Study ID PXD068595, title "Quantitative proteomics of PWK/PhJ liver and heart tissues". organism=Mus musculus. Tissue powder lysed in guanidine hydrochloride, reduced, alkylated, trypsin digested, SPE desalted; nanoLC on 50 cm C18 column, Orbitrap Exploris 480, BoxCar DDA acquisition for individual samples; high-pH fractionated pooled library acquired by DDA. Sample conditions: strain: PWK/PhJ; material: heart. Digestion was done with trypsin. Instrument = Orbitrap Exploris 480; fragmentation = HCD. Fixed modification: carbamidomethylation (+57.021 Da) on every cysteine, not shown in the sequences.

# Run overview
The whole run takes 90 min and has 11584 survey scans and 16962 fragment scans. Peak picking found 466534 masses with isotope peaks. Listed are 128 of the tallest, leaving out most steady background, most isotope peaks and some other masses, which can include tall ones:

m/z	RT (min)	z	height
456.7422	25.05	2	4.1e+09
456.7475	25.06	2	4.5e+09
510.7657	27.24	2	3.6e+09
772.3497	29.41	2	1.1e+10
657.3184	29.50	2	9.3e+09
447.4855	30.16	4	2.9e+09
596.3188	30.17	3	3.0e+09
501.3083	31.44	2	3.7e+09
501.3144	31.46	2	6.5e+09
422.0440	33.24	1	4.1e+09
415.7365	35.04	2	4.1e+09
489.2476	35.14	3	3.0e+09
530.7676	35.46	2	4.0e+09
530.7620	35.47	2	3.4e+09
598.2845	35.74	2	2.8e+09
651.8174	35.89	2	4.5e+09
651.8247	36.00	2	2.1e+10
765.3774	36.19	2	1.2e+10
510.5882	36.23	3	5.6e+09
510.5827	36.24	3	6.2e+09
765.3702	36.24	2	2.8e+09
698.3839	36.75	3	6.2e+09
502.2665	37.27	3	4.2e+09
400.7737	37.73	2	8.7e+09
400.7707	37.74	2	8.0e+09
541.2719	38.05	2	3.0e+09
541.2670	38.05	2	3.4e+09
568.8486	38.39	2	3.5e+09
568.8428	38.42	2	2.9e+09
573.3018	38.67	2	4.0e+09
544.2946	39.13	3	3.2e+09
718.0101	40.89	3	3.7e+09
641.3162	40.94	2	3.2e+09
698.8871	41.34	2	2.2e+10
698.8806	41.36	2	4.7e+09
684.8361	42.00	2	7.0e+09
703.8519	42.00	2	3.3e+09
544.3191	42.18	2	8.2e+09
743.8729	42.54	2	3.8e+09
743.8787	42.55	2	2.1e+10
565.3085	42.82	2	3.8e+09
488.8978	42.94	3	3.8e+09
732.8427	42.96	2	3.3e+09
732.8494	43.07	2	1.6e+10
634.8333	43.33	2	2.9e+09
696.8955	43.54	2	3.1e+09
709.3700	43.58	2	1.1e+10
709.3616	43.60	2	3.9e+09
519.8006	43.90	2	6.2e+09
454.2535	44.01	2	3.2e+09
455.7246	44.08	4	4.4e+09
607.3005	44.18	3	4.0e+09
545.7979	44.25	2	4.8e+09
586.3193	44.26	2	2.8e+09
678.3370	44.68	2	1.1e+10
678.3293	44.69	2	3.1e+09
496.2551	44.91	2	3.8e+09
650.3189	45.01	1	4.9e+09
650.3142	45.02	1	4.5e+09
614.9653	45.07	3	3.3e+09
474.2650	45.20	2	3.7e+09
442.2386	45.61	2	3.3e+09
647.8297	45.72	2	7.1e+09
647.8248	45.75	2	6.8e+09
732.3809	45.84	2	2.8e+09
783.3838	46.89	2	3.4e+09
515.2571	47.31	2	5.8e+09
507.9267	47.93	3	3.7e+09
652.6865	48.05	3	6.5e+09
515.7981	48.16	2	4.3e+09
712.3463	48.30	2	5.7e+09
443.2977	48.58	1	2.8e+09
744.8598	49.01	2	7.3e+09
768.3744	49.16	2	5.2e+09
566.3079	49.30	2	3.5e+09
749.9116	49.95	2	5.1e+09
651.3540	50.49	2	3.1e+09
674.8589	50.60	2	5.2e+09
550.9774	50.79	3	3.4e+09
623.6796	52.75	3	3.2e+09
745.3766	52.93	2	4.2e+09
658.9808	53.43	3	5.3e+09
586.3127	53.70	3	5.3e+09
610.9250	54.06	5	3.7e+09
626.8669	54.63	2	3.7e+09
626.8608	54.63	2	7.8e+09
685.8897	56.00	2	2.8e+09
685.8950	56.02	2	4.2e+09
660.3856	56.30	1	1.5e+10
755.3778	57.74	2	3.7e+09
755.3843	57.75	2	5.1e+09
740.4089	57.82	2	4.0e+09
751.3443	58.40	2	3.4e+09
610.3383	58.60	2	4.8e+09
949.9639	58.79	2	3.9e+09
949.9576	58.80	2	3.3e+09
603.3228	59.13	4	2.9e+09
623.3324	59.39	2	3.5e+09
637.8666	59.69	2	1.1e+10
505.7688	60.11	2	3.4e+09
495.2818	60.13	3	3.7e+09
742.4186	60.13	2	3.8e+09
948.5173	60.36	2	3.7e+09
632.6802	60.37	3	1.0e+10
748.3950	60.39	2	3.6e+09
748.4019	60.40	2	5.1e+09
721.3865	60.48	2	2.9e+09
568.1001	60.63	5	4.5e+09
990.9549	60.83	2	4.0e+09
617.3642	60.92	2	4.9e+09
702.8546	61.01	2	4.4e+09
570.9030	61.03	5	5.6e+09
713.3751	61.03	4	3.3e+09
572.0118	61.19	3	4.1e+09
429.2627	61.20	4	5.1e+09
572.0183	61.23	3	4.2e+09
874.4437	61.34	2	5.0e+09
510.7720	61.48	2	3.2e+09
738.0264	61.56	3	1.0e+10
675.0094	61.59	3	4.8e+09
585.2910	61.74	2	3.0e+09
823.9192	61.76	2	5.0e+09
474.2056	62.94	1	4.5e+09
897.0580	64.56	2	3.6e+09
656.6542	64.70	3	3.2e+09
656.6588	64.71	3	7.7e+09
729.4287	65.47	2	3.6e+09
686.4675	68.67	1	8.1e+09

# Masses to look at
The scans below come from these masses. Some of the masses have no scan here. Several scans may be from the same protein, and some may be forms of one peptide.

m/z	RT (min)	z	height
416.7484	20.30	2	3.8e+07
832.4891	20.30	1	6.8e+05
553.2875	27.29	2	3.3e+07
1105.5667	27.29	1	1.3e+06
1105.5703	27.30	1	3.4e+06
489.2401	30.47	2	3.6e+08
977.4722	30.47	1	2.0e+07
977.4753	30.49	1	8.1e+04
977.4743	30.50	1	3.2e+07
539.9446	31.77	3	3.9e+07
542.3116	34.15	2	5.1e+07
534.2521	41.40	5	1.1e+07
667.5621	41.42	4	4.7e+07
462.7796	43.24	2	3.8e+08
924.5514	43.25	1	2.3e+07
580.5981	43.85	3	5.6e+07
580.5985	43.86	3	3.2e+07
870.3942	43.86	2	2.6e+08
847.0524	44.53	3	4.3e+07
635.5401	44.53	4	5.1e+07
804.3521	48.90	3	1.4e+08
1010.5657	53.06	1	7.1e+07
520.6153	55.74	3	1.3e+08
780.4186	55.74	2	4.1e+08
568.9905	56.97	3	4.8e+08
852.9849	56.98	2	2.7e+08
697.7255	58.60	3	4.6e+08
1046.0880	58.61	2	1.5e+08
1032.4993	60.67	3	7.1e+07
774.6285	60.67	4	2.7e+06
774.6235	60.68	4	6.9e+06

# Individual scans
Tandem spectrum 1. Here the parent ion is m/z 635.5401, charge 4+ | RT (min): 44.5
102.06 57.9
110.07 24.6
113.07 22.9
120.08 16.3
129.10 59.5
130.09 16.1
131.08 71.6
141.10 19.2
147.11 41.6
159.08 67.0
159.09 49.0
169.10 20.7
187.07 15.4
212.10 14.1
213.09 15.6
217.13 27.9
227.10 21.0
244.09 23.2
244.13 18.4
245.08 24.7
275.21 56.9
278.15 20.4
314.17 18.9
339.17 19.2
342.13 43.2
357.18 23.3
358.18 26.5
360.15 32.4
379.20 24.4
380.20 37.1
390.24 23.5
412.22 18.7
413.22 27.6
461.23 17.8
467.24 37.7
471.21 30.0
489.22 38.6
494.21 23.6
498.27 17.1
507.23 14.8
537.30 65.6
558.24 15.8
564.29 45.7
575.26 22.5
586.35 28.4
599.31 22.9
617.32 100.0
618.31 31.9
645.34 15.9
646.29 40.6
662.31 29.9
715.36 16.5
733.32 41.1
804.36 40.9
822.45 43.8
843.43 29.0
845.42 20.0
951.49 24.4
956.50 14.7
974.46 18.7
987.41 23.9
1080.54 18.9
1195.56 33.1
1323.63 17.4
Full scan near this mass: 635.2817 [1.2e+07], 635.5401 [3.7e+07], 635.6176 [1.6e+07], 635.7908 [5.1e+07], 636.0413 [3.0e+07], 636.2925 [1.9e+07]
Candidate: ASAGPHPDAPEDAGADEEWVFDKK (99%)
What each peak is:
102.06 57.9 (imm(E))
110.07 24.6 (imm(H))
113.07 22.9 (?)
120.08 16.3 (imm(F))
129.10 59.5 (y_1-H2O+)
130.09 16.1 (y_1-NH3+)
131.08 71.6 (a_2+)
141.10 19.2 (?)
147.11 41.6 (y_1+)
159.08 67.0 (b_2+)
159.09 49.0 (imm(W))
169.10 20.7 (?)
187.07 15.4 (?)
212.10 14.1 (b_3-H2O+)
213.09 15.6 (?)
217.13 27.9 (?)
227.10 21.0 (?)
244.09 23.2 (internal DAG)
244.13 18.4 (?)
245.08 24.7 (?)
275.21 56.9 (y_2+)
278.15 20.4 (?)
314.17 18.9 (?)
339.17 19.2 (?)
342.13 43.2 (internal PED)
357.18 23.3 (?)
358.18 26.5 (?)
360.15 32.4 (?)
379.20 24.4 (?)
380.20 37.1 (?)
390.24 23.5 (y_3+)
412.22 18.7 (?)
413.22 27.6 (?)
461.23 17.8 (?)
467.24 37.7 (?)
471.21 30.0 (?)
489.22 38.6 (?)
494.21 23.6 (?)
498.27 17.1 (?)
507.23 14.8 (?)
537.30 65.6 (y_4+)
558.24 15.8 (?)
564.29 45.7 (?)
575.26 22.5 (?)
586.35 28.4 (?)
599.31 22.9 (?)
617.32 100.0 (?)
618.31 31.9 (?)
645.34 15.9 (?)
646.29 40.6 (?)
662.31 29.9 (y_11++)
715.36 16.5 (?)
733.32 41.1 (b_8+)
804.36 40.9 (b_9+)
822.45 43.8 (y_6+)
843.43 29.0 (?)
845.42 20.0 (?)
951.49 24.4 (y_7+)
956.50 14.7 (?)
974.46 18.7 (?)
987.41 23.9 (?)
1080.54 18.9 (y_8+)
1195.56 33.1 (y_9+)
1323.63 17.4 (y_11+)

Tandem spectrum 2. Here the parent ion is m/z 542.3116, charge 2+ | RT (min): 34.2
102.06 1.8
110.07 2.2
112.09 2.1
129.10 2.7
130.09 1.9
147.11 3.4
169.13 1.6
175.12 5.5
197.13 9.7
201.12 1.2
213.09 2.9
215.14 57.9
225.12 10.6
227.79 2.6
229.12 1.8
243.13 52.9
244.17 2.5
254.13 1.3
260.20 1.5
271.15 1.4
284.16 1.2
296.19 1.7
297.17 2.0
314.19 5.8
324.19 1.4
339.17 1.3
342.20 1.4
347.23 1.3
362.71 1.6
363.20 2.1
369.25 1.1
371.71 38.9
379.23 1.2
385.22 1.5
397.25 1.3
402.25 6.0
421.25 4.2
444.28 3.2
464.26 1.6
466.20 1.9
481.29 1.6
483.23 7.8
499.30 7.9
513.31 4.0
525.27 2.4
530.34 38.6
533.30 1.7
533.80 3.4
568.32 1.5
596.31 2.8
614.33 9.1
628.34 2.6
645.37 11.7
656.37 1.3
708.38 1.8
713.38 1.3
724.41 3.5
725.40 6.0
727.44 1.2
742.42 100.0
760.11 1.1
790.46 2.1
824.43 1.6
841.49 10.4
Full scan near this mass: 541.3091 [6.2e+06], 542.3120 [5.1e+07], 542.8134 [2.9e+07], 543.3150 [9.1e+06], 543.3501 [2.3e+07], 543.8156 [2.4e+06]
Candidate: ELVPDNRIK (99%)
What each peak is:
102.06 1.8 (a_1+)
110.07 2.2 (?)
112.09 2.1 (imm(R-NH3))
129.10 2.7 (y_1-H2O+)
130.09 1.9 (y_1-NH3+)
147.11 3.4 (y_1+)
169.13 1.6 (internal VP-CO)
175.12 5.5 (?)
197.13 9.7 (internal VP)
201.12 1.2 (?)
213.09 2.9 (internal PD)
215.14 57.9 (a_2+)
225.12 10.6 (b_2-H2O+)
227.79 2.6 (?)
229.12 1.8 (?)
243.13 52.9 (b_2+)
244.17 2.5 (?)
254.13 1.3 (?)
260.20 1.5 (y_2+)
271.15 1.4 (internal NR)
284.16 1.2 (?)
296.19 1.7 (?)
297.17 2.0 (?)
314.19 5.8 (?)
324.19 1.4 (b_3-H2O+)
339.17 1.3 (?)
342.20 1.4 (b_3+)
347.23 1.3 (?)
362.71 1.6 (y_6-H2O++)
363.20 2.1 (y_6-NH3++)
369.25 1.1 (?)
371.71 38.9 (y_6++)
379.23 1.2 (?)
385.22 1.5 (?)
397.25 1.3 (?)
402.25 6.0 (?)
421.25 4.2 (y_7++)
444.28 3.2 (?)
464.26 1.6 (?)
466.20 1.9 (?)
481.29 1.6 (?)
483.23 7.8 (internal PDNR)
499.30 7.9 (?)
513.31 4.0 (y_4-NH3+)
525.27 2.4 (?)
530.34 38.6 (y_4+)
533.30 1.7 (p-H2O++)
533.80 3.4 (p-NH3++)
568.32 1.5 (?)
596.31 2.8 (?)
614.33 9.1 (?)
628.34 2.6 (y_5-NH3+)
645.37 11.7 (y_5+)
656.37 1.3 (?)
708.38 1.8 (?)
713.38 1.3 (?)
724.41 3.5 (y_6-H2O+)
725.40 6.0 (y_6-NH3+)
727.44 1.2 (?)
742.42 100.0 (y_6+)
760.11 1.1 (?)
790.46 2.1 (?)
824.43 1.6 (?)
841.49 10.4 (y_7+)

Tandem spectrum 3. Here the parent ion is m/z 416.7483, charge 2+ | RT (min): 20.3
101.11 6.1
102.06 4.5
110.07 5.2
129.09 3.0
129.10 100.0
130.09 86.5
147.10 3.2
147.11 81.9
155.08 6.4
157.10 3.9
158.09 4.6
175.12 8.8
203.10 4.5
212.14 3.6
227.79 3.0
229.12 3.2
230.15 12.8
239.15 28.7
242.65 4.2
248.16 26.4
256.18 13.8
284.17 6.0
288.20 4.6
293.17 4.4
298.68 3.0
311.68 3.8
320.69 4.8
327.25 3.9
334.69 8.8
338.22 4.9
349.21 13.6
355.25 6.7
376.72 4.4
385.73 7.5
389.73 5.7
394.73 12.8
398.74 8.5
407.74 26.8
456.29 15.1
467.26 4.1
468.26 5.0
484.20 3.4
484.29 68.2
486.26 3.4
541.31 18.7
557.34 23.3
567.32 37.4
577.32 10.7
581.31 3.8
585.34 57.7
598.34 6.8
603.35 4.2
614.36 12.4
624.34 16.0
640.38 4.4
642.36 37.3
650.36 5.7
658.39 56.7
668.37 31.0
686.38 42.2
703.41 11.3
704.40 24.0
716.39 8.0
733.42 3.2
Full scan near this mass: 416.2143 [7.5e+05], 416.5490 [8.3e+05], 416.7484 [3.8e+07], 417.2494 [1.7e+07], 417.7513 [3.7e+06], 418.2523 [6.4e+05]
Candidate: VRVETTK (99%)
What each peak is:
101.11 6.1 (imm(K))
102.06 4.5 (imm(E))
110.07 5.2 (?)
129.09 3.0 (?)
129.10 100.0 (y_1-H2O+)
130.09 86.5 (y_1-NH3+)
147.10 3.2 (?)
147.11 81.9 (y_1+)
155.08 6.4 (?)
157.10 3.9 (?)
158.09 4.6 (?)
175.12 8.8 (?)
203.10 4.5 (internal TT)
212.14 3.6 (?)
227.79 3.0 (?)
229.12 3.2 (internal VE)
230.15 12.8 (y_2-H2O+)
239.15 28.7 (b_2-NH3+)
242.65 4.2 (b_4++)
248.16 26.4 (y_2+)
256.18 13.8 (b_2+)
284.17 6.0 (b_5-H2O++)
288.20 4.6 (?)
293.17 4.4 (b_5++)
298.68 3.0 (?)
311.68 3.8 (?)
320.69 4.8 (?)
327.25 3.9 (a_3+)
334.69 8.8 (b_6-H2O++)
338.22 4.9 (b_3-NH3+)
349.21 13.6 (y_3+)
355.25 6.7 (b_3+)
376.72 4.4 (?)
385.73 7.5 (?)
389.73 5.7 (?)
394.73 12.8 (?)
398.74 8.5 (?)
407.74 26.8 (p-H2O++)
456.29 15.1 (a_4+)
467.26 4.1 (b_4-NH3+)
468.26 5.0 (?)
484.20 3.4 (?)
484.29 68.2 (b_4+)
486.26 3.4 (?)
541.31 18.7 (?)
557.34 23.3 (a_5+)
567.32 37.4 (b_5-H2O+)
577.32 10.7 (y_5+)
581.31 3.8 (?)
585.34 57.7 (b_5+)
598.34 6.8 (?)
603.35 4.2 (?)
614.36 12.4 (?)
624.34 16.0 (?)
640.38 4.4 (?)
642.36 37.3 (?)
650.36 5.7 (?)
658.39 56.7 (a_6+)
668.37 31.0 (b_6-H2O+)
686.38 42.2 (b_6+)
703.41 11.3 (?)
704.40 24.0 (?)
716.39 8.0 (y_6-NH3+)
733.42 3.2 (y_6+)

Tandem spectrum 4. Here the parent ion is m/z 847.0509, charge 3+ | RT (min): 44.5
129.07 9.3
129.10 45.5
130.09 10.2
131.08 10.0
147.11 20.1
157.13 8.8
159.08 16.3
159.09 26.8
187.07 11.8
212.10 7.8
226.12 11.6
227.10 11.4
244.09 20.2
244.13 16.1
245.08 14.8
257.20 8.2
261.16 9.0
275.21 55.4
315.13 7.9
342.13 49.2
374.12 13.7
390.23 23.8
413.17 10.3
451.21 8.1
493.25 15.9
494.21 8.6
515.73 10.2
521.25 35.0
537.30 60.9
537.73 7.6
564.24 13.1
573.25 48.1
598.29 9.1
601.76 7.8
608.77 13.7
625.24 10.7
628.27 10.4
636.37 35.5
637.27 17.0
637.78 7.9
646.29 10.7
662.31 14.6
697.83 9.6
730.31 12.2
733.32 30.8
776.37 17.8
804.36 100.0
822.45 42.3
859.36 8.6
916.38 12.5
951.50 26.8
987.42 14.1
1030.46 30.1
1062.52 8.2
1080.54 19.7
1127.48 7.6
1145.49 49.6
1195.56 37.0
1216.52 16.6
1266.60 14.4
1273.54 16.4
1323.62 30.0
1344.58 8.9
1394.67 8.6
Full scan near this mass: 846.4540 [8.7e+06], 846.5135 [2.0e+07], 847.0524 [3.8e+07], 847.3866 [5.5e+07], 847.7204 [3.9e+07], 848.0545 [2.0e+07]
The same neutral mass as scan 1, at another charge and at about the same time. The peaks in common include that scan's y_3+, y_4+, y_6+, y_7+, y_8+, y_9+, y_11+ and y_11++.
Candidate: ASAGPHPDAPEDAGADEEWVFDKK (99%)
What each peak is:
129.07 9.3 (internal AG)
129.10 45.5 (y_1-H2O+)
130.09 10.2 (y_1-NH3+)
131.08 10.0 (a_2+)
147.11 20.1 (y_1+)
157.13 8.8 (?)
159.08 16.3 (b_2+)
159.09 26.8 (imm(W))
187.07 11.8 (internal DA)
212.10 7.8 (b_3-H2O+)
226.12 11.6 (internal AGP)
227.10 11.4 (internal PE)
244.09 20.2 (internal DAG)
244.13 16.1 (internal DK)
245.08 14.8 (internal ED)
257.20 8.2 (y_2-H2O+)
261.16 9.0 (?)
275.21 55.4 (y_2+)
315.13 7.9 (internal DAGA)
342.13 49.2 (internal PED)
374.12 13.7 (internal DEE)
390.23 23.8 (y_3+)
413.17 10.3 (internal DAPE)
451.21 8.1 (b_10++)
493.25 15.9 (a_6+)
494.21 8.6 (?)
515.73 10.2 (b_11++)
521.25 35.0 (b_6+)
537.30 60.9 (y_4+)
537.73 7.6 (?)
564.24 13.1 (b_12-H2O++)
573.25 48.1 (b_12++)
598.29 9.1 (y_9++)
601.76 7.8 (?)
608.77 13.7 (b_13++)
625.24 10.7 (internal PDAPED)
628.27 10.4 (b_14-H2O++)
636.37 35.5 (y_5+)
637.27 17.0 (?)
637.78 7.9 (?)
646.29 10.7 (?)
662.31 14.6 (y_11++)
697.83 9.6 (y_12++)
730.31 12.2 (b_16++)
733.32 30.8 (b_8+)
776.37 17.8 (a_9+)
804.36 100.0 (b_9+)
822.45 42.3 (y_6+)
859.36 8.6 (b_18++)
916.38 12.5 (?)
951.50 26.8 (y_7+)
987.42 14.1 (?)
1030.46 30.1 (b_11+)
1062.52 8.2 (y_8-H2O+)
1080.54 19.7 (y_8+)
1127.48 7.6 (b_12-H2O+)
1145.49 49.6 (b_12+)
1195.56 37.0 (y_9+)
1216.52 16.6 (b_13+)
1266.60 14.4 (y_10+)
1273.54 16.4 (b_14+)
1323.62 30.0 (y_11+)
1344.58 8.9 (b_15+)
1394.67 8.6 (?)

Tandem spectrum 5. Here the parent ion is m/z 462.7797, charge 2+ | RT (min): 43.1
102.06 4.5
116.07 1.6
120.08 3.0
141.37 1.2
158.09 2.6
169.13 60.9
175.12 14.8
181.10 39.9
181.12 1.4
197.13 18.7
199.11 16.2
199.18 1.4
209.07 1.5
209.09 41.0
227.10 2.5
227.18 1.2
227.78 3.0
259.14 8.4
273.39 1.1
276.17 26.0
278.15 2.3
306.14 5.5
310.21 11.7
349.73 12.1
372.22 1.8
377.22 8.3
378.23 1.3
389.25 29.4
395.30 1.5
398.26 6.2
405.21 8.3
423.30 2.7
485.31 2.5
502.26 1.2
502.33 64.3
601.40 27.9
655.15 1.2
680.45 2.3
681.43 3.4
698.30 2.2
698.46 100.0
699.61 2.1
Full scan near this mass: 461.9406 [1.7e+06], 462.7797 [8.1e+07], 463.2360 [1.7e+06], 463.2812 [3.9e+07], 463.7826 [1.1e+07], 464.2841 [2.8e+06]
Candidate: EPPVLITR (99%)
What each peak is:
102.06 4.5 (a_1+)
116.07 1.6 (?)
120.08 3.0 (?)
141.37 1.2 (?)
158.09 2.6 (y_1-NH3+)
169.13 60.9 (internal PV-CO)
175.12 14.8 (y_1+)
181.10 39.9 (?)
181.12 1.4 (?)
197.13 18.7 (internal PV)
199.11 16.2 (a_2+)
199.18 1.4 (internal LI-CO)
209.07 1.5 (?)
209.09 41.0 (b_2-H2O+)
227.10 2.5 (b_2+)
227.18 1.2 (internal LI)
227.78 3.0 (?)
259.14 8.4 (y_2-NH3+)
273.39 1.1 (?)
276.17 26.0 (y_2+)
278.15 2.3 (?)
306.14 5.5 (b_3-H2O+)
310.21 11.7 (internal PVL)
349.73 12.1 (y_6++)
372.22 1.8 (y_3-NH3+)
377.22 8.3 (?)
378.23 1.3 (?)
389.25 29.4 (y_3+)
395.30 1.5 (?)
398.26 6.2 (y_7++)
405.21 8.3 (b_4-H2O+)
423.30 2.7 (internal PVLI)
485.31 2.5 (y_4-NH3+)
502.26 1.2 (?)
502.33 64.3 (y_4+)
601.40 27.9 (y_5+)
655.15 1.2 (?)
680.45 2.3 (y_6-H2O+)
681.43 3.4 (y_6-NH3+)
698.30 2.2 (?)
698.46 100.0 (y_6+)
699.61 2.1 (?)

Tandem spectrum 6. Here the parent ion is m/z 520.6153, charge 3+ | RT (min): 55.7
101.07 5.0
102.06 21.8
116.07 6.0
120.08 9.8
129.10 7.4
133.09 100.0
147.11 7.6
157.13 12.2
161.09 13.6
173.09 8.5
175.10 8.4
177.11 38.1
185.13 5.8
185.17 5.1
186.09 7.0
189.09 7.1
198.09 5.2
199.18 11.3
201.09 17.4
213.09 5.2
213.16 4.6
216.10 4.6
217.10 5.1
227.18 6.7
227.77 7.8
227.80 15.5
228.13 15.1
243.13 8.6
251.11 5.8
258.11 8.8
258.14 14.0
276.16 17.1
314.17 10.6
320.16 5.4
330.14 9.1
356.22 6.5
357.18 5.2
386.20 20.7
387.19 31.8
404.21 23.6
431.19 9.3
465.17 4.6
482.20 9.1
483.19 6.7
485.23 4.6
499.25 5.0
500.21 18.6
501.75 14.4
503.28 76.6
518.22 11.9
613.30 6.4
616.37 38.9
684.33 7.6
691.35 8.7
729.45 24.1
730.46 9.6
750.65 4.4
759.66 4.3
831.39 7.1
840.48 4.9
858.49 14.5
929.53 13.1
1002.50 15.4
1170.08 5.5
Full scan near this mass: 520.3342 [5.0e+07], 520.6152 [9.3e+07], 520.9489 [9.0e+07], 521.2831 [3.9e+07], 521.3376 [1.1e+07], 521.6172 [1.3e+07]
Candidate: TSGGQSLAELIVQEK (99%)
What each peak is:
101.07 5.0 (imm(Q))
102.06 21.8 (imm(E))
116.07 6.0 (?)
120.08 9.8 (?)
129.10 7.4 (y_1-H2O+)
133.09 100.0 (?)
147.11 7.6 (y_1+)
157.13 12.2 (internal LA-CO)
161.09 13.6 (a_2+)
173.09 8.5 (internal AE-CO)
175.10 8.4 (?)
177.11 38.1 (?)
185.13 5.8 (internal LA)
185.17 5.1 (internal IV-CO)
186.09 7.0 (internal GQ)
189.09 7.1 (b_2+)
198.09 5.2 (internal QS-H2O)
199.18 11.3 (internal LI-CO)
201.09 17.4 (internal AE)
213.09 5.2 (?)
213.16 4.6 (internal IV)
216.10 4.6 (internal QS)
217.10 5.1 (?)
227.18 6.7 (internal LI)
227.77 7.8 (?)
227.80 15.5 (?)
228.13 15.1 (internal VQ)
243.13 8.6 (internal EL)
251.11 5.8 (?)
258.11 8.8 (internal QE)
258.14 14.0 (y_2-H2O+)
276.16 17.1 (y_2+)
314.17 10.6 (internal LAE)
320.16 5.4 (?)
330.14 9.1 (internal SGGQ)
356.22 6.5 (y_6-H2O++)
357.18 5.2 (internal VQE)
386.20 20.7 (y_3-H2O+)
387.19 31.8 (y_3-NH3+)
404.21 23.6 (y_3+)
431.19 9.3 (b_5+)
465.17 4.6 (?)
482.20 9.1 (?)
483.19 6.7 (?)
485.23 4.6 (?)
499.25 5.0 (?)
500.21 18.6 (b_6-H2O+)
501.75 14.4 (?)
503.28 76.6 (y_4+)
518.22 11.9 (b_6+)
613.30 6.4 (b_7-H2O+)
616.37 38.9 (y_5+)
684.33 7.6 (b_8-H2O+)
691.35 8.7 (?)
729.45 24.1 (y_6+)
730.46 9.6 (?)
750.65 4.4 (?)
759.66 4.3 (?)
831.39 7.1 (b_9+)
840.48 4.9 (y_7-H2O+)
858.49 14.5 (y_7+)
929.53 13.1 (y_8+)
1002.50 15.4 (?)
1170.08 5.5 (?)

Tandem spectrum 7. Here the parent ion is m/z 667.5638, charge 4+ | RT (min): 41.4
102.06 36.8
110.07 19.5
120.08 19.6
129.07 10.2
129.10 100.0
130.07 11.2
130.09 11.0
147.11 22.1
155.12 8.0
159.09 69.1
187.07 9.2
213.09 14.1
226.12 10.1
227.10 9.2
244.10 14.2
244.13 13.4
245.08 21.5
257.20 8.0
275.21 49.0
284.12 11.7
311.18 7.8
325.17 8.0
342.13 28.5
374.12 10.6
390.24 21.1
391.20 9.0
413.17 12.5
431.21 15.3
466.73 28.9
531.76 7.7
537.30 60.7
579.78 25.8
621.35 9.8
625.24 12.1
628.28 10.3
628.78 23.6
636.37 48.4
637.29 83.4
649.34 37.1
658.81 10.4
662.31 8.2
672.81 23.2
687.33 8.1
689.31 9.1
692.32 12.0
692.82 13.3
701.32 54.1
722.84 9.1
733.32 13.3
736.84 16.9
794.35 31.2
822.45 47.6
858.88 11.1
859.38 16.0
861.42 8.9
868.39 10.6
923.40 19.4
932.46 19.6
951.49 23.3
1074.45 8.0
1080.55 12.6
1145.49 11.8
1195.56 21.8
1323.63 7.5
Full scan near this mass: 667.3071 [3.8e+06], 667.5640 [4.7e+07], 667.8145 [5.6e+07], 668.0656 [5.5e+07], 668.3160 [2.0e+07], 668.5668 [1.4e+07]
Against scan 1, the neutral mass is about 128.09 Da heavier. Shared peaks include scan 1's y_3+, y_4+, y_6+, y_7+, y_8+, y_9+, y_11+ and y_11++. Moved by the same mass: scan 1's b_8+ to 861.42 (b_9+ here), b_9+ to 932.46 (b_10+ here).
Candidate: KASAGPHPDAPEDAGADEEWVFDKK (99%)
What each peak is:
102.06 36.8 (imm(E))
110.07 19.5 (imm(H))
120.08 19.6 (imm(F))
129.07 10.2 (internal AG)
129.10 100.0 (y_1-H2O+)
130.07 11.2 (?)
130.09 11.0 (y_1-NH3+)
147.11 22.1 (y_1+)
155.12 8.0 (?)
159.09 69.1 (imm(W))
187.07 9.2 (internal DA)
213.09 14.1 (internal PD)
226.12 10.1 (internal AGP)
227.10 9.2 (internal PE)
244.10 14.2 (?)
244.13 13.4 (internal DK)
245.08 21.5 (internal ED)
257.20 8.0 (y_2-H2O+)
275.21 49.0 (y_2+)
284.12 11.7 (internal PDA)
311.18 7.8 (?)
325.17 8.0 (b_7++)
342.13 28.5 (internal PED)
374.12 10.6 (internal DEE)
390.24 21.1 (y_3+)
391.20 9.0 (internal FDK)
413.17 12.5 (internal DAPE)
431.21 15.3 (b_9++)
466.73 28.9 (b_10++)
531.76 7.7 (y_8-H2O++)
537.30 60.7 (y_4+)
579.78 25.8 (b_12++)
621.35 9.8 (a_7+)
625.24 12.1 (internal PDAPED)
628.28 10.3 (b_13-H2O++)
628.78 23.6 (b_13-NH3++)
636.37 48.4 (y_5+)
637.29 83.4 (?)
649.34 37.1 (b_7+)
658.81 10.4 (?)
662.31 8.2 (y_11++)
672.81 23.2 (b_14++)
687.33 8.1 (?)
689.31 9.1 (?)
692.32 12.0 (b_15-H2O++)
692.82 13.3 (b_15-NH3++)
701.32 54.1 (b_15++)
722.84 9.1 (?)
733.32 13.3 (?)
736.84 16.9 (b_16++)
794.35 31.2 (b_17++)
822.45 47.6 (y_6+)
858.88 11.1 (b_18++)
859.38 16.0 (b_18++ iso1)
861.42 8.9 (b_9+)
868.39 10.6 (y_15++)
923.40 19.4 (b_19++)
932.46 19.6 (b_10+)
951.49 23.3 (y_7+)
1074.45 8.0 (?)
1080.55 12.6 (y_8+)
1145.49 11.8 (?)
1195.56 21.8 (y_9+)
1323.63 7.5 (y_11+)

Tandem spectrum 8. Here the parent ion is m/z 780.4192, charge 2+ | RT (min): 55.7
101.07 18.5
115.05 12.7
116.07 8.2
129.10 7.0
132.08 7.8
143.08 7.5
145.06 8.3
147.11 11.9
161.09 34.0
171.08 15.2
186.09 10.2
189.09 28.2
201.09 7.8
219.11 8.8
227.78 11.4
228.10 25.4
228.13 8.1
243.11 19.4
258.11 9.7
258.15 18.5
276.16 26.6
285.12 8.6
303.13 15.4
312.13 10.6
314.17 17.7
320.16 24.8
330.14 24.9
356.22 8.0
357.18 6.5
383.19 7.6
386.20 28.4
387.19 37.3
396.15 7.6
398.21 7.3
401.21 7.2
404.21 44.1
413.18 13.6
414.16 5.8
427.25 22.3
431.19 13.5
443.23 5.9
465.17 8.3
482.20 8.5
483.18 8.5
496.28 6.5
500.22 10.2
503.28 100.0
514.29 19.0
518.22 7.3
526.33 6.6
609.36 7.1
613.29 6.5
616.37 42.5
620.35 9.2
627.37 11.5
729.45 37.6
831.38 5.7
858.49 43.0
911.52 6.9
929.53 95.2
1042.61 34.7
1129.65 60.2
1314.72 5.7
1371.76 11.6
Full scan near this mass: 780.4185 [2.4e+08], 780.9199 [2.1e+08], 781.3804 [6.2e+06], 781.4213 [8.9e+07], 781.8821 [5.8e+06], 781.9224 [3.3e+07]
The same neutral mass as scan 6, in a different charge state and at about the same time. Shared peaks include that scan's y_1+, y_2+, y_3+, y_4+, y_5+, y_6+, y_7+ and y_8+.
Candidate: TSGGQSLAELIVQEK (99%)
What each peak is:
101.07 18.5 (imm(Q))
115.05 12.7 (internal GG)
116.07 8.2 (?)
129.10 7.0 (y_1-H2O+)
132.08 7.8 (?)
143.08 7.5 (?)
145.06 8.3 (internal SG)
147.11 11.9 (y_1+)
161.09 34.0 (a_2+)
171.08 15.2 (b_2-H2O+)
186.09 10.2 (internal GQ)
189.09 28.2 (b_2+)
201.09 7.8 (internal AE)
219.11 8.8 (?)
227.78 11.4 (?)
228.10 25.4 (b_3-H2O+)
228.13 8.1 (internal VQ)
243.11 19.4 (internal GGQ)
258.11 9.7 (internal QE)
258.15 18.5 (y_2-H2O+)
276.16 26.6 (y_2+)
285.12 8.6 (b_4-H2O+)
303.13 15.4 (b_4+)
312.13 10.6 (?)
314.17 17.7 (internal LAE)
320.16 24.8 (?)
330.14 24.9 (internal SGGQ)
356.22 8.0 (internal ELI)
357.18 6.5 (internal VQE)
383.19 7.6 (?)
386.20 28.4 (y_3-H2O+)
387.19 37.3 (y_3-NH3+)
396.15 7.6 (?)
398.21 7.3 (?)
401.21 7.2 (internal SLAE)
404.21 44.1 (y_3+)
413.18 13.6 (b_5-H2O+)
414.16 5.8 (b_5-NH3+)
427.25 22.3 (internal LAEL)
431.19 13.5 (b_5+)
443.23 5.9 (?)
465.17 8.3 (?)
482.20 8.5 (?)
483.18 8.5 (?)
496.28 6.5 (?)
500.22 10.2 (b_6-H2O+)
503.28 100.0 (y_4+)
514.29 19.0 (?)
518.22 7.3 (b_6+)
526.33 6.6 (?)
609.36 7.1 (?)
613.29 6.5 (b_7-H2O+)
616.37 42.5 (y_5+)
620.35 9.2 (y_11-H2O++)
627.37 11.5 (?)
729.45 37.6 (y_6+)
831.38 5.7 (b_9+)
858.49 43.0 (y_7+)
911.52 6.9 (y_8-H2O+)
929.53 95.2 (y_8+)
1042.61 34.7 (y_9+)
1129.65 60.2 (y_10+)
1314.72 5.7 (y_12+)
1371.76 11.6 (y_13+)

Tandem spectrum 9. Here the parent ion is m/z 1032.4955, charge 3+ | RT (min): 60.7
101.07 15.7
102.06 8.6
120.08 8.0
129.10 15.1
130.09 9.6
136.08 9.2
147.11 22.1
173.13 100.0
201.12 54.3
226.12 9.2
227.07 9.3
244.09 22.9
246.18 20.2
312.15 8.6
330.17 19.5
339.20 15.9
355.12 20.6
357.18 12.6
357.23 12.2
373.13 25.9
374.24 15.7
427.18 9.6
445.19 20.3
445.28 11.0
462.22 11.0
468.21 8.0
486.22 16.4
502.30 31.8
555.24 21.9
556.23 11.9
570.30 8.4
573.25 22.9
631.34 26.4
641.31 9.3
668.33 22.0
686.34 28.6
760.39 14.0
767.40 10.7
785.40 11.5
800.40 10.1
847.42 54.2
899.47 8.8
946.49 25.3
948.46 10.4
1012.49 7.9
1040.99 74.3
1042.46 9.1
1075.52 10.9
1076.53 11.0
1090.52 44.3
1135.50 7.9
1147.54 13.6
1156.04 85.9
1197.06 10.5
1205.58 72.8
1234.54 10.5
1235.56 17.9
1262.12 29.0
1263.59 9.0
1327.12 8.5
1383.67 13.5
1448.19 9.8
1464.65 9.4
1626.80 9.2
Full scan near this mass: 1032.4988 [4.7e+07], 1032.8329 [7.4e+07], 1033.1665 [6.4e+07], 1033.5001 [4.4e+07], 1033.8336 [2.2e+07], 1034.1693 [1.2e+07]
Candidate: SLEDQLVMVGQRVEFECEVSEEGAQVK (99%)
What each peak is:
101.07 15.7 (imm(Q))
102.06 8.6 (imm(E))
120.08 8.0 (imm(F))
129.10 15.1 (y_1-H2O+)
130.09 9.6 (y_1-NH3+)
136.08 9.2 (?)
147.11 22.1 (y_1+)
173.13 100.0 (a_2+)
201.12 54.3 (b_2+)
226.12 9.2 (?)
227.07 9.3 (?)
244.09 22.9 (internal DQ)
246.18 20.2 (y_2+)
312.15 8.6 (b_3-H2O+)
330.17 19.5 (b_3+)
339.20 15.9 (?)
355.12 20.6 (internal EDQ-H2O)
357.18 12.6 (internal DQL)
357.23 12.2 (?)
373.13 25.9 (internal EDQ)
374.24 15.7 (y_3+)
427.18 9.6 (b_4-H2O+)
445.19 20.3 (b_4+)
445.28 11.0 (y_4+)
462.22 11.0 (?)
468.21 8.0 (?)
486.22 16.4 (internal LEDQ)
502.30 31.8 (y_5+)
555.24 21.9 (b_5-H2O+)
556.23 11.9 (b_5-NH3+)
570.30 8.4 (?)
573.25 22.9 (b_5+)
631.34 26.4 (y_6+)
641.31 9.3 (?)
668.33 22.0 (b_6-H2O+)
686.34 28.6 (b_6+)
760.39 14.0 (y_7+)
767.40 10.7 (b_7-H2O+)
785.40 11.5 (b_7+)
800.40 10.1 (?)
847.42 54.2 (y_8+)
899.47 8.8 (?)
946.49 25.3 (y_9+)
948.46 10.4 (y_16++)
1012.49 7.9 (y_17++)
1040.99 74.3 (y_18++)
1042.46 9.1 (?)
1075.52 10.9 (y_10+)
1076.53 11.0 (?)
1090.52 44.3 (y_19++)
1135.50 7.9 (?)
1147.54 13.6 (y_20-NH3++)
1156.04 85.9 (y_20++)
1197.06 10.5 (y_21-NH3++)
1205.58 72.8 (y_21++)
1234.54 10.5 (?)
1235.56 17.9 (y_11+)
1262.12 29.0 (y_22++)
1263.59 9.0 (?)
1327.12 8.5 (?)
1383.67 13.5 (y_24++)
1448.19 9.8 (y_25++)
1464.65 9.4 (?)
1626.80 9.2 (?)

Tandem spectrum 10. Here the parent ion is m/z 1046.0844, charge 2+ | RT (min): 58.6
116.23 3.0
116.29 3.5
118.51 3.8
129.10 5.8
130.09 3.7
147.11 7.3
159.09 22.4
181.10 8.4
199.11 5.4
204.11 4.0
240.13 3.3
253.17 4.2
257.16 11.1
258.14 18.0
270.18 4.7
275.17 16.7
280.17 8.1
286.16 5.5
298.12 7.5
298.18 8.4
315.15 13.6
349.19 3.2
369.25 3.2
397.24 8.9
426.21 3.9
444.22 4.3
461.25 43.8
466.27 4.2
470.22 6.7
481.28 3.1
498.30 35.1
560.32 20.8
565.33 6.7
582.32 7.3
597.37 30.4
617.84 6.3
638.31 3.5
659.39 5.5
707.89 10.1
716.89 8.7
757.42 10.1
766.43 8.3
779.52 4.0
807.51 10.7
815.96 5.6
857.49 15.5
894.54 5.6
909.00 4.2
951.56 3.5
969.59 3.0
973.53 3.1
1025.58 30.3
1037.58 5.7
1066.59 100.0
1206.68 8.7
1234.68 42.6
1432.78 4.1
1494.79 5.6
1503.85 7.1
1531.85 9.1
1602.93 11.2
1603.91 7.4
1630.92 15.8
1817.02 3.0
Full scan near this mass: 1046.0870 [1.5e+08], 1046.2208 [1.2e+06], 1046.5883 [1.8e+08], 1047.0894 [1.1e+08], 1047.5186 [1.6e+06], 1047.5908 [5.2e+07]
Candidate: LRLDVPISGDPAPTVVWQK (99%)
What each peak is:
116.23 3.0 (?)
116.29 3.5 (?)
118.51 3.8 (?)
129.10 5.8 (y_1-H2O+)
130.09 3.7 (y_1-NH3+)
147.11 7.3 (y_1+)
159.09 22.4 (imm(W))
181.10 8.4 (internal PT-H2O)
199.11 5.4 (internal PT)
204.11 4.0 (?)
240.13 3.3 (?)
253.17 4.2 (b_2-NH3+)
257.16 11.1 (y_2-H2O+)
258.14 18.0 (y_2-NH3+)
270.18 4.7 (?)
275.17 16.7 (y_2+)
280.17 8.1 (internal PIS-H2O)
286.16 5.5 (internal VW)
298.12 7.5 (?)
298.18 8.4 (internal PIS)
315.15 13.6 (internal WQ)
349.19 3.2 (?)
369.25 3.2 (?)
397.24 8.9 (internal VPIS)
426.21 3.9 (?)
444.22 4.3 (y_3-NH3+)
461.25 43.8 (y_3+)
466.27 4.2 (internal PAPTV)
470.22 6.7 (internal PISGD)
481.28 3.1 (b_4-NH3+)
498.30 35.1 (b_4+)
560.32 20.8 (y_4+)
565.33 6.7 (internal PAPTVV)
582.32 7.3 (b_11++)
597.37 30.4 (b_5+)
617.84 6.3 (b_12++)
638.31 3.5 (?)
659.39 5.5 (y_5+)
707.89 10.1 (b_14-H2O++)
716.89 8.7 (b_14++)
757.42 10.1 (b_15-H2O++)
766.43 8.3 (b_15++)
779.52 4.0 (a_7+)
807.51 10.7 (b_7+)
815.96 5.6 (b_16++)
857.49 15.5 (y_7+)
894.54 5.6 (b_8+)
909.00 4.2 (b_17++)
951.56 3.5 (b_9+)
969.59 3.0 (?)
973.53 3.1 (?)
1025.58 30.3 (y_9+)
1037.58 5.7 (p-NH3++)
1066.59 100.0 (b_10+)
1206.68 8.7 (a_12+)
1234.68 42.6 (b_12+)
1432.78 4.1 (b_14+)
1494.79 5.6 (y_14+)
1503.85 7.1 (a_15+)
1531.85 9.1 (b_15+)
1602.93 11.2 (a_16+)
1603.91 7.4 (?)
1630.92 15.8 (b_16+)
1817.02 3.0 (?)

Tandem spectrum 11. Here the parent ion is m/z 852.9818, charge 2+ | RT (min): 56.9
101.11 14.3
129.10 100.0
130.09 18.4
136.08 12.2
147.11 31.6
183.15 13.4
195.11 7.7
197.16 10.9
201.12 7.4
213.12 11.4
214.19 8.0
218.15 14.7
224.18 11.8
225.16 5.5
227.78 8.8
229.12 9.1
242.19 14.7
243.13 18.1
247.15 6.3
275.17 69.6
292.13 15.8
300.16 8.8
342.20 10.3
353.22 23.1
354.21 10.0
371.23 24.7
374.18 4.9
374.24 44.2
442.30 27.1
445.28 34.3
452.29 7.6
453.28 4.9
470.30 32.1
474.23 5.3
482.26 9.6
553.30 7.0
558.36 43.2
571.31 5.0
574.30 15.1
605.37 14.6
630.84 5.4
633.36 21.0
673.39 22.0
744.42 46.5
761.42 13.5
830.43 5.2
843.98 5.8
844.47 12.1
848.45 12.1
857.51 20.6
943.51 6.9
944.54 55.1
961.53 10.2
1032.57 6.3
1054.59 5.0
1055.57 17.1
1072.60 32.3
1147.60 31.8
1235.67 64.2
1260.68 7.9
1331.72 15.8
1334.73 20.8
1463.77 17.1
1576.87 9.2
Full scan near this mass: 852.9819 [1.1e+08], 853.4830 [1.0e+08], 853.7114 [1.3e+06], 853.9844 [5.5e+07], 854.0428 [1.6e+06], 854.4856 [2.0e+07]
Candidate: KLEVYQSIADLAVGAK (99%)
What each peak is:
101.11 14.3 (a_1+)
129.10 100.0 (y_1-H2O+)
130.09 18.4 (y_1-NH3+)
136.08 12.2 (imm(Y))
147.11 31.6 (y_1+)
183.15 13.4 (?)
195.11 7.7 (?)
197.16 10.9 (?)
201.12 7.4 (y_2-NH3+)
213.12 11.4 (?)
214.19 8.0 (a_2+)
218.15 14.7 (y_2+)
224.18 11.8 (b_2-H2O+)
225.16 5.5 (b_2-NH3+)
227.78 8.8 (?)
229.12 9.1 (internal EV)
242.19 14.7 (b_2+)
243.13 18.1 (internal LE)
247.15 6.3 (?)
275.17 69.6 (y_3+)
292.13 15.8 (internal YQ)
300.16 8.8 (internal IAD)
342.20 10.3 (internal LEV)
353.22 23.1 (b_3-H2O+)
354.21 10.0 (b_3-NH3+)
371.23 24.7 (b_3+)
374.18 4.9 (?)
374.24 44.2 (y_4+)
442.30 27.1 (a_4+)
445.28 34.3 (y_5+)
452.29 7.6 (b_4-H2O+)
453.28 4.9 (b_4-NH3+)
470.30 32.1 (b_4+)
474.23 5.3 (?)
482.26 9.6 (?)
553.30 7.0 (?)
558.36 43.2 (y_6+)
571.31 5.0 (?)
574.30 15.1 (b_10++)
605.37 14.6 (a_5+)
630.84 5.4 (b_11++)
633.36 21.0 (b_5+)
673.39 22.0 (y_7+)
744.42 46.5 (y_8+)
761.42 13.5 (b_6+)
830.43 5.2 (b_7-H2O+)
843.98 5.8 (p-H2O++)
844.47 12.1 (p-NH3++)
848.45 12.1 (b_7+)
857.51 20.6 (y_9+)
943.51 6.9 (b_8-H2O+)
944.54 55.1 (y_10+)
961.53 10.2 (b_8+)
1032.57 6.3 (b_9+)
1054.59 5.0 (y_11-H2O+)
1055.57 17.1 (y_11-NH3+)
1072.60 32.3 (y_11+)
1147.60 31.8 (b_10+)
1235.67 64.2 (y_12+)
1260.68 7.9 (b_11+)
1331.72 15.8 (b_12+)
1334.73 20.8 (y_13+)
1463.77 17.1 (y_14+)
1576.87 9.2 (y_15+)

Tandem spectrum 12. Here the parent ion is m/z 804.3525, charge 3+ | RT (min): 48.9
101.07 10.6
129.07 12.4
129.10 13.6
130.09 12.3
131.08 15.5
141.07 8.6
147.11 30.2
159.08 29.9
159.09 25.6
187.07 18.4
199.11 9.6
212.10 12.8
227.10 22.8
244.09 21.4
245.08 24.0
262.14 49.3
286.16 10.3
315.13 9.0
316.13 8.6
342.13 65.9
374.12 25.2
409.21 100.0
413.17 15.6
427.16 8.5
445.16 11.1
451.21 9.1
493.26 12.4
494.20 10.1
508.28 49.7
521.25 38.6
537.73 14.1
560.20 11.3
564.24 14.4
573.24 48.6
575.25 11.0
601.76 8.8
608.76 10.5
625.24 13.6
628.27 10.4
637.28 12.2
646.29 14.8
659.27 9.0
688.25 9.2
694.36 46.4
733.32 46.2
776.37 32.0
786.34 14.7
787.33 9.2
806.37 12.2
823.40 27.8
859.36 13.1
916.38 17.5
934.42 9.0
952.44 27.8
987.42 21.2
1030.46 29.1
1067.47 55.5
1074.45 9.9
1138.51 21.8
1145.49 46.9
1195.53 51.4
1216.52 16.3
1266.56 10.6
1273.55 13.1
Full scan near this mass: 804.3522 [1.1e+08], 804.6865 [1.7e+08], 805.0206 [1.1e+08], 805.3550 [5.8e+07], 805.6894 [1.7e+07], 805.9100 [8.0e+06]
Relative to scan 4, the neutral mass is about 128.10 Da lighter. The peaks in common include that scan's b_11+, b_12+, b_12++, b_13+, b_13++, b_14+, b_18++ and y_1+. Shifted by that mass: that scan's y_3+ to 262.14 (y_2+ here), y_4+ to 409.21 (y_3+ here), y_5+ to 508.28 (y_4+ here), y_6+ to 694.36 (y_5+ here), y_7+ to 823.40 (y_6+ here).
Candidate: ASAGPHPDAPEDAGADEEWVFDK (99%)
What each peak is:
101.07 10.6 (internal AG-CO)
129.07 12.4 (internal AG)
129.10 13.6 (y_1-H2O+)
130.09 12.3 (y_1-NH3+)
131.08 15.5 (a_2+)
141.07 8.6 (b_2-H2O+)
147.11 30.2 (y_1+)
159.08 29.9 (b_2+)
159.09 25.6 (imm(W))
187.07 18.4 (internal DA)
199.11 9.6 (internal PE-CO)
212.10 12.8 (b_3-H2O+)
227.10 22.8 (internal PE)
244.09 21.4 (internal DAG)
245.08 24.0 (internal ED)
262.14 49.3 (y_2+)
286.16 10.3 (internal WV)
315.13 9.0 (internal DAGA)
316.13 8.6 (internal EW)
342.13 65.9 (internal PED)
374.12 25.2 (internal DEE)
409.21 100.0 (y_3+)
413.17 15.6 (internal DAPE)
427.16 8.5 (?)
445.16 11.1 (?)
451.21 9.1 (b_10++)
493.26 12.4 (?)
494.20 10.1 (?)
508.28 49.7 (y_4+)
521.25 38.6 (b_6+)
537.73 14.1 (?)
560.20 11.3 (internal DEEW)
564.24 14.4 (b_12-H2O++)
573.24 48.6 (b_12++)
575.25 11.0 (?)
601.76 8.8 (?)
608.76 10.5 (b_13++)
625.24 13.6 (internal PDAPED)
628.27 10.4 (b_14-H2O++)
637.28 12.2 (b_14++)
646.29 14.8 (?)
659.27 9.0 (?)
688.25 9.2 (?)
694.36 46.4 (y_5+)
733.32 46.2 (b_8+)
776.37 32.0 (?)
786.34 14.7 (?)
787.33 9.2 (?)
806.37 12.2 (y_6-NH3+)
823.40 27.8 (y_6+)
859.36 13.1 (b_18++)
916.38 17.5 (?)
934.42 9.0 (?)
952.44 27.8 (y_7+)
987.42 21.2 (?)
1030.46 29.1 (b_11+)
1067.47 55.5 (y_8+)
1074.45 9.9 (?)
1138.51 21.8 (y_9+)
1145.49 46.9 (b_12+)
1195.53 51.4 (y_10+)
1216.52 16.3 (b_13+)
1266.56 10.6 (y_11+)
1273.55 13.1 (b_14+)

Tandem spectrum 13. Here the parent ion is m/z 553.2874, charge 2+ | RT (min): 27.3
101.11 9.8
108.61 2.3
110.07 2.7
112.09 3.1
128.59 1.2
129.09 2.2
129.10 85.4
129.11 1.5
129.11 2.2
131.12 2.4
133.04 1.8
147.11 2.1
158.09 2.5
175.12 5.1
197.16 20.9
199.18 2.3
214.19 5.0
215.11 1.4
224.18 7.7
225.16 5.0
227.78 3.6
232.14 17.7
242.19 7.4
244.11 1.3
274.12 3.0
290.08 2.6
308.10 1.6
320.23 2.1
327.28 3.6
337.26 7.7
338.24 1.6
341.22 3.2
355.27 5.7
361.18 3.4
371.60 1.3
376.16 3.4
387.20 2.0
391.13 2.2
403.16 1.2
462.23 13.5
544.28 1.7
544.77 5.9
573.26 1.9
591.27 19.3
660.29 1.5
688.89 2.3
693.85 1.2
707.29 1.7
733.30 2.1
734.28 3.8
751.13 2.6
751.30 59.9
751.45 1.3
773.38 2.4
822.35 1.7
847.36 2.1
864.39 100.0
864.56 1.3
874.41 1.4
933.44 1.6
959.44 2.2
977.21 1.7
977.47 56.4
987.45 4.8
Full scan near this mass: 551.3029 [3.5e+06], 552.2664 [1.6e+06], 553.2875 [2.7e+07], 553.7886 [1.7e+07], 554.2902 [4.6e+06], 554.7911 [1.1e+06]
Candidate: KLLCETEGR (99%)
What each peak is:
101.11 9.8 (a_1+)
108.61 2.3 (?)
110.07 2.7 (?)
112.09 3.1 (imm(R-NH3))
128.59 1.2 (?)
129.09 2.2 (?)
129.10 85.4 (?)
129.11 1.5 (imm(R))
129.11 2.2 (?)
131.12 2.4 (?)
133.04 1.8 (imm(C(cam)))
147.11 2.1 (?)
158.09 2.5 (y_1-NH3+)
175.12 5.1 (y_1+)
197.16 20.9 (?)
199.18 2.3 (?)
214.19 5.0 (a_2+)
215.11 1.4 (y_2-NH3+)
224.18 7.7 (b_2-H2O+)
225.16 5.0 (b_2-NH3+)
227.78 3.6 (?)
232.14 17.7 (y_2+)
242.19 7.4 (b_2+)
244.11 1.3 (?)
274.12 3.0 (internal LC)
290.08 2.6 (internal CE)
308.10 1.6 (?)
320.23 2.1 (?)
327.28 3.6 (a_3+)
337.26 7.7 (b_3-H2O+)
338.24 1.6 (b_3-NH3+)
341.22 3.2 (?)
355.27 5.7 (b_3+)
361.18 3.4 (y_3+)
371.60 1.3 (?)
376.16 3.4 (y_6++)
387.20 2.0 (internal LLC)
391.13 2.2 (internal CET)
403.16 1.2 (internal LCE)
462.23 13.5 (y_4+)
544.28 1.7 (p-H2O++)
544.77 5.9 (p-NH3++)
573.26 1.9 (y_5-H2O+)
591.27 19.3 (y_5+)
660.29 1.5 (?)
688.89 2.3 (?)
693.85 1.2 (?)
707.29 1.7 (?)
733.30 2.1 (y_6-H2O+)
734.28 3.8 (y_6-NH3+)
751.13 2.6 (?)
751.30 59.9 (y_6+)
751.45 1.3 (?)
773.38 2.4 (?)
822.35 1.7 (?)
847.36 2.1 (y_7-NH3+)
864.39 100.0 (y_7+)
864.56 1.3 (?)
874.41 1.4 (?)
933.44 1.6 (?)
959.44 2.2 (?)
977.21 1.7 (?)
977.47 56.4 (y_8+)
987.45 4.8 (?)

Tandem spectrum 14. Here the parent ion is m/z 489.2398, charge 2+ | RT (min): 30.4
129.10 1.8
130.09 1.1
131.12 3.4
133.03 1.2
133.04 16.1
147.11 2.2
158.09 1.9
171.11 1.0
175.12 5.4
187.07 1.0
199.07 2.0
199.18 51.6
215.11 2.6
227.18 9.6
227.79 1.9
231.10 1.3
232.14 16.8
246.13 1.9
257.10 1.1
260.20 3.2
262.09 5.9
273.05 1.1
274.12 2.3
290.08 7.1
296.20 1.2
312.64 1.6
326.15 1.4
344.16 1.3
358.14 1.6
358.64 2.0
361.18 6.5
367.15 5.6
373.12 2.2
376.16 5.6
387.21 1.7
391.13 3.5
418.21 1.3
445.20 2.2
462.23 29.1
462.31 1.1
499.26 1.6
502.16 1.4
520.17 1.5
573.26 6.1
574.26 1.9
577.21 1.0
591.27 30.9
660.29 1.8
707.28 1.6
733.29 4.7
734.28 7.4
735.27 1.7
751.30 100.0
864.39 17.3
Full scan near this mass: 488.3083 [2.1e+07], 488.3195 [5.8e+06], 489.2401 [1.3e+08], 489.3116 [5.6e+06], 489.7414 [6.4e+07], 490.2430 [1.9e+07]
Against scan 13, this peptide measures about 128.10 Da lighter. Recurring here: scan 13's y_1+, y_2+, y_3+, y_4+, y_5+, y_6+, y_6++ and y_7+. Shifted by that mass: that scan's b_3+ to 227.18 (b_2+ here).
Candidate: LLCETEGR (99%)
What each peak is:
129.10 1.8 (?)
130.09 1.1 (?)
131.12 3.4 (?)
133.03 1.2 (?)
133.04 16.1 (imm(C(cam)))
147.11 2.2 (?)
158.09 1.9 (y_1-NH3+)
171.11 1.0 (?)
175.12 5.4 (y_1+)
187.07 1.0 (internal EG)
199.07 2.0 (?)
199.18 51.6 (a_2+)
215.11 2.6 (y_2-NH3+)
227.18 9.6 (b_2+)
227.79 1.9 (?)
231.10 1.3 (internal ET)
232.14 16.8 (y_2+)
246.13 1.9 (internal LC-CO)
257.10 1.1 (?)
260.20 3.2 (?)
262.09 5.9 (internal CE-CO)
273.05 1.1 (?)
274.12 2.3 (internal LC)
290.08 7.1 (internal CE)
296.20 1.2 (?)
312.64 1.6 (?)
326.15 1.4 (?)
344.16 1.3 (y_3-NH3+)
358.14 1.6 (?)
358.64 2.0 (?)
361.18 6.5 (y_3+)
367.15 5.6 (y_6-H2O++)
373.12 2.2 (internal CET-H2O)
376.16 5.6 (y_6++)
387.21 1.7 (b_3+)
391.13 3.5 (internal CET)
418.21 1.3 (?)
445.20 2.2 (y_4-NH3+)
462.23 29.1 (y_4+)
462.31 1.1 (?)
499.26 1.6 (?)
502.16 1.4 (?)
520.17 1.5 (internal CETE)
573.26 6.1 (y_5-H2O+)
574.26 1.9 (?)
577.21 1.0 (?)
591.27 30.9 (y_5+)
660.29 1.8 (?)
707.28 1.6 (?)
733.29 4.7 (y_6-H2O+)
734.28 7.4 (y_6-NH3+)
735.27 1.7 (?)
751.30 100.0 (y_6+)
864.39 17.3 (y_7+)

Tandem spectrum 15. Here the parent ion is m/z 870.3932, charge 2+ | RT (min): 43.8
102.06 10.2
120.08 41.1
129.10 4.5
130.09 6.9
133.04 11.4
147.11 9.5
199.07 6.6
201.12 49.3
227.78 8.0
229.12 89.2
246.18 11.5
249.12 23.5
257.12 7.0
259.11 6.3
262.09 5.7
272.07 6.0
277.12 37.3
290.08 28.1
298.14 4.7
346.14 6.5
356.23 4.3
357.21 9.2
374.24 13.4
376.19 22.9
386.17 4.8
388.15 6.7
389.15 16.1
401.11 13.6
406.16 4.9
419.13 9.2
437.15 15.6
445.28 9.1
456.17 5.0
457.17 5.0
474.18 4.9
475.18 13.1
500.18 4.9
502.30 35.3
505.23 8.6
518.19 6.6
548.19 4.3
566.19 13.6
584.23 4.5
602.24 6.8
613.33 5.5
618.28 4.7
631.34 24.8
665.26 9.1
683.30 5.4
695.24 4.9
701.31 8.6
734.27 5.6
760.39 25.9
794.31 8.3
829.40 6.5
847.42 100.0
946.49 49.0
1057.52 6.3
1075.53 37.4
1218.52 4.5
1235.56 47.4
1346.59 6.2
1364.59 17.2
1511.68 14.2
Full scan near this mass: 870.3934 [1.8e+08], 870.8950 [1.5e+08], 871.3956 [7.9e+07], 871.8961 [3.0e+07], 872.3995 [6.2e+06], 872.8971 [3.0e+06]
Compared with scan 9, the neutral mass is about 1355.69 Da lighter. Shared peaks include scan 9's y_4+, y_5+, y_6+, y_7+, y_8+, y_9+, y_10+ and y_11+.
Candidate: VEFECEVSEEGAQVK (99%)
What each peak is:
102.06 10.2 (imm(E))
120.08 41.1 (imm(F))
129.10 4.5 (y_1-H2O+)
130.09 6.9 (y_1-NH3+)
133.04 11.4 (imm(C(cam)))
147.11 9.5 (y_1+)
199.07 6.6 (?)
201.12 49.3 (a_2+)
227.78 8.0 (?)
229.12 89.2 (b_2+)
246.18 11.5 (y_2+)
249.12 23.5 (internal EF-CO)
257.12 7.0 (internal GAQ)
259.11 6.3 (internal EF-H2O)
262.09 5.7 (internal EC-CO)
272.07 6.0 (internal EC-H2O)
277.12 37.3 (internal EF)
290.08 28.1 (internal EC)
298.14 4.7 (?)
346.14 6.5 (?)
356.23 4.3 (y_3-H2O+)
357.21 9.2 (y_3-NH3+)
374.24 13.4 (y_3+)
376.19 22.9 (b_3+)
386.17 4.8 (internal EGAQ)
388.15 6.7 (internal EFE-H2O)
389.15 16.1 (internal CEV)
401.11 13.6 (internal ECE-H2O)
406.16 4.9 (internal EFE)
419.13 9.2 (internal ECE)
437.15 15.6 (internal FEC)
445.28 9.1 (y_4+)
456.17 5.0 (?)
457.17 5.0 (?)
474.18 4.9 (?)
475.18 13.1 (?)
500.18 4.9 (?)
502.30 35.3 (y_5+)
505.23 8.6 (b_4+)
518.19 6.6 (internal ECEV)
548.19 4.3 (?)
566.19 13.6 (internal EFEC)
584.23 4.5 (?)
602.24 6.8 (?)
613.33 5.5 (y_6-H2O+)
618.28 4.7 (y_11++)
631.34 24.8 (y_6+)
665.26 9.1 (b_5+)
683.30 5.4 (?)
695.24 4.9 (?)
701.31 8.6 (?)
734.27 5.6 (?)
760.39 25.9 (y_7+)
794.31 8.3 (b_6+)
829.40 6.5 (y_8-H2O+)
847.42 100.0 (y_8+)
946.49 49.0 (y_9+)
1057.52 6.3 (y_10-H2O+)
1075.53 37.4 (y_10+)
1218.52 4.5 (?)
1235.56 47.4 (y_11+)
1346.59 6.2 (y_12-H2O+)
1364.59 17.2 (y_12+)
1511.68 14.2 (y_13+)

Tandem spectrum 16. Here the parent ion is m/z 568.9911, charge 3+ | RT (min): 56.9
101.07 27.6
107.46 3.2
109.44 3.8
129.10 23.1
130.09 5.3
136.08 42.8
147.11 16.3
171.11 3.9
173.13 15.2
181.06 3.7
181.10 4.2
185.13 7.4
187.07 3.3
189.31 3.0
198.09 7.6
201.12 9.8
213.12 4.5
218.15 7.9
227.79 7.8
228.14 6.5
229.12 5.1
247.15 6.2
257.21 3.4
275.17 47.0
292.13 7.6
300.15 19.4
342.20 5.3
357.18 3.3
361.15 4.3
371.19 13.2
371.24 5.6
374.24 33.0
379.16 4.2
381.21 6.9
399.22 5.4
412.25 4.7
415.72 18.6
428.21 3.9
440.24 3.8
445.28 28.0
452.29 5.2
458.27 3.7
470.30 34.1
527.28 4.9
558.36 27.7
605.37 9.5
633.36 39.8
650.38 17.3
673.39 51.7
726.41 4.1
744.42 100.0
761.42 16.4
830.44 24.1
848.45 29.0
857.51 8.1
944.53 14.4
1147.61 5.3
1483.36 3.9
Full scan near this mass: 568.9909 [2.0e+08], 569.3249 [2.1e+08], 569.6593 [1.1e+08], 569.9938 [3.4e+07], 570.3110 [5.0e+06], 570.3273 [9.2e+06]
Same neutral mass as scan 11, at another charge and at about the same time. Recurring here: that scan's y_3+, y_4+, y_5+, y_6+, y_7+, y_8+, y_9+ and y_10+.
Candidate: KLEVYQSIADLAVGAK (99%)
What each peak is:
101.07 27.6 (imm(Q))
107.46 3.2 (?)
109.44 3.8 (?)
129.10 23.1 (y_1-H2O+)
130.09 5.3 (y_1-NH3+)
136.08 42.8 (imm(Y))
147.11 16.3 (y_1+)
171.11 3.9 (internal AV)
173.13 15.2 (?)
181.06 3.7 (?)
181.10 4.2 (?)
185.13 7.4 (internal IA)
187.07 3.3 (internal AD)
189.31 3.0 (?)
198.09 7.6 (?)
201.12 9.8 (y_2-NH3+)
213.12 4.5 (?)
218.15 7.9 (y_2+)
227.79 7.8 (?)
228.14 6.5 (internal AVG)
229.12 5.1 (internal EV)
247.15 6.2 (?)
257.21 3.4 (?)
275.17 47.0 (y_3+)
292.13 7.6 (internal YQ)
300.15 19.4 (internal IAD)
342.20 5.3 (internal LEV)
357.18 3.3 (?)
361.15 4.3 (internal YQS-H2O)
371.19 13.2 (internal ADLA)
371.24 5.6 (?)
374.24 33.0 (y_4+)
379.16 4.2 (internal YQS)
381.21 6.9 (b_6++)
399.22 5.4 (internal DLAV)
412.25 4.7 (?)
415.72 18.6 (b_7-H2O++)
428.21 3.9 (?)
440.24 3.8 (?)
445.28 28.0 (y_5+)
452.29 5.2 (b_4-H2O+)
458.27 3.7 (?)
470.30 34.1 (b_4+)
527.28 4.9 (?)
558.36 27.7 (y_6+)
605.37 9.5 (a_5+)
633.36 39.8 (b_5+)
650.38 17.3 (?)
673.39 51.7 (y_7+)
726.41 4.1 (y_8-H2O+)
744.42 100.0 (y_8+)
761.42 16.4 (b_6+)
830.44 24.1 (b_7-H2O+)
848.45 29.0 (b_7+)
857.51 8.1 (y_9+)
944.53 14.4 (y_10+)
1147.61 5.3 (b_10+)
1483.36 3.9 (?)

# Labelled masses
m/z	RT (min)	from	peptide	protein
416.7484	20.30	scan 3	VRVETTK	Mybpc3
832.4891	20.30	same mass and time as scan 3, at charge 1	VRVETTK	Mybpc3
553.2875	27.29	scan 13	KLLCETEGR	Mybpc3
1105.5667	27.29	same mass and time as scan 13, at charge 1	KLLCETEGR	Mybpc3
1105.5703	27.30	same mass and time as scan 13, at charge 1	KLLCETEGR	Mybpc3
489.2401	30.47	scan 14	LLCETEGR	Mybpc3
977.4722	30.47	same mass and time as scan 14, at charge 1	LLCETEGR	Mybpc3
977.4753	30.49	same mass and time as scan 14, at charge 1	LLCETEGR	Mybpc3
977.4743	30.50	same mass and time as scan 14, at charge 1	LLCETEGR	Mybpc3
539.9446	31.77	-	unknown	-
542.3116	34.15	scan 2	ELVPDNRIK	Mybpc3
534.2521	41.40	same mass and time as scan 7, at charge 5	KASAGPHPDAPEDAGADEEWVFDKK	Mybpc3
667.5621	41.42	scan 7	KASAGPHPDAPEDAGADEEWVFDKK	Mybpc3
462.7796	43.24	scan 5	EPPVLITR	Mybpc3
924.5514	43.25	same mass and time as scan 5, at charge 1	EPPVLITR	Mybpc3
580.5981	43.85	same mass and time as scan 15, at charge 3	VEFECEVSEEGAQVK	Mybpc3
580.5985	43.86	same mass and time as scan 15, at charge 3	VEFECEVSEEGAQVK	Mybpc3
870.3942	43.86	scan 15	VEFECEVSEEGAQVK	Mybpc3
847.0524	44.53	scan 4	ASAGPHPDAPEDAGADEEWVFDKK	Mybpc3
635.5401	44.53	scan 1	ASAGPHPDAPEDAGADEEWVFDKK	Mybpc3
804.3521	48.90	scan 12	ASAGPHPDAPEDAGADEEWVFDK	Mybpc3
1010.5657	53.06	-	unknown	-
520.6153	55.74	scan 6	TSGGQSLAELIVQEK	Mybpc3
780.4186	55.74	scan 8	TSGGQSLAELIVQEK	Mybpc3
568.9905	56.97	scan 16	KLEVYQSIADLAVGAK	Mybpc3
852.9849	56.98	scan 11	KLEVYQSIADLAVGAK	Mybpc3
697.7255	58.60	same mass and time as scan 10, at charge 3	LRLDVPISGDPAPTVVWQK	Mybpc3
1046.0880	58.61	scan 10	LRLDVPISGDPAPTVVWQK	Mybpc3
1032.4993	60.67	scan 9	SLEDQLVMVGQRVEFECEVSEEGAQVK	Mybpc3
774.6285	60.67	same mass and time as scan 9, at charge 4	SLEDQLVMVGQRVEFECEVSEEGAQVK	Mybpc3
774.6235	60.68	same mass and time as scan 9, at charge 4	SLEDQLVMVGQRVEFECEVSEEGAQVK	Mybpc3

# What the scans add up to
- Scans 1, 2, 3, 4, 5, 6, 7, 8, 9, 10, 11, 12, 13, 14, 15 and 16: 13 peptides of Myosin-binding protein C, cardiac-type (Mybpc3, O70468). These scans cover residues 447-481, 525-555, 579-587, 663-681 and 688-727 of its 1270 residues.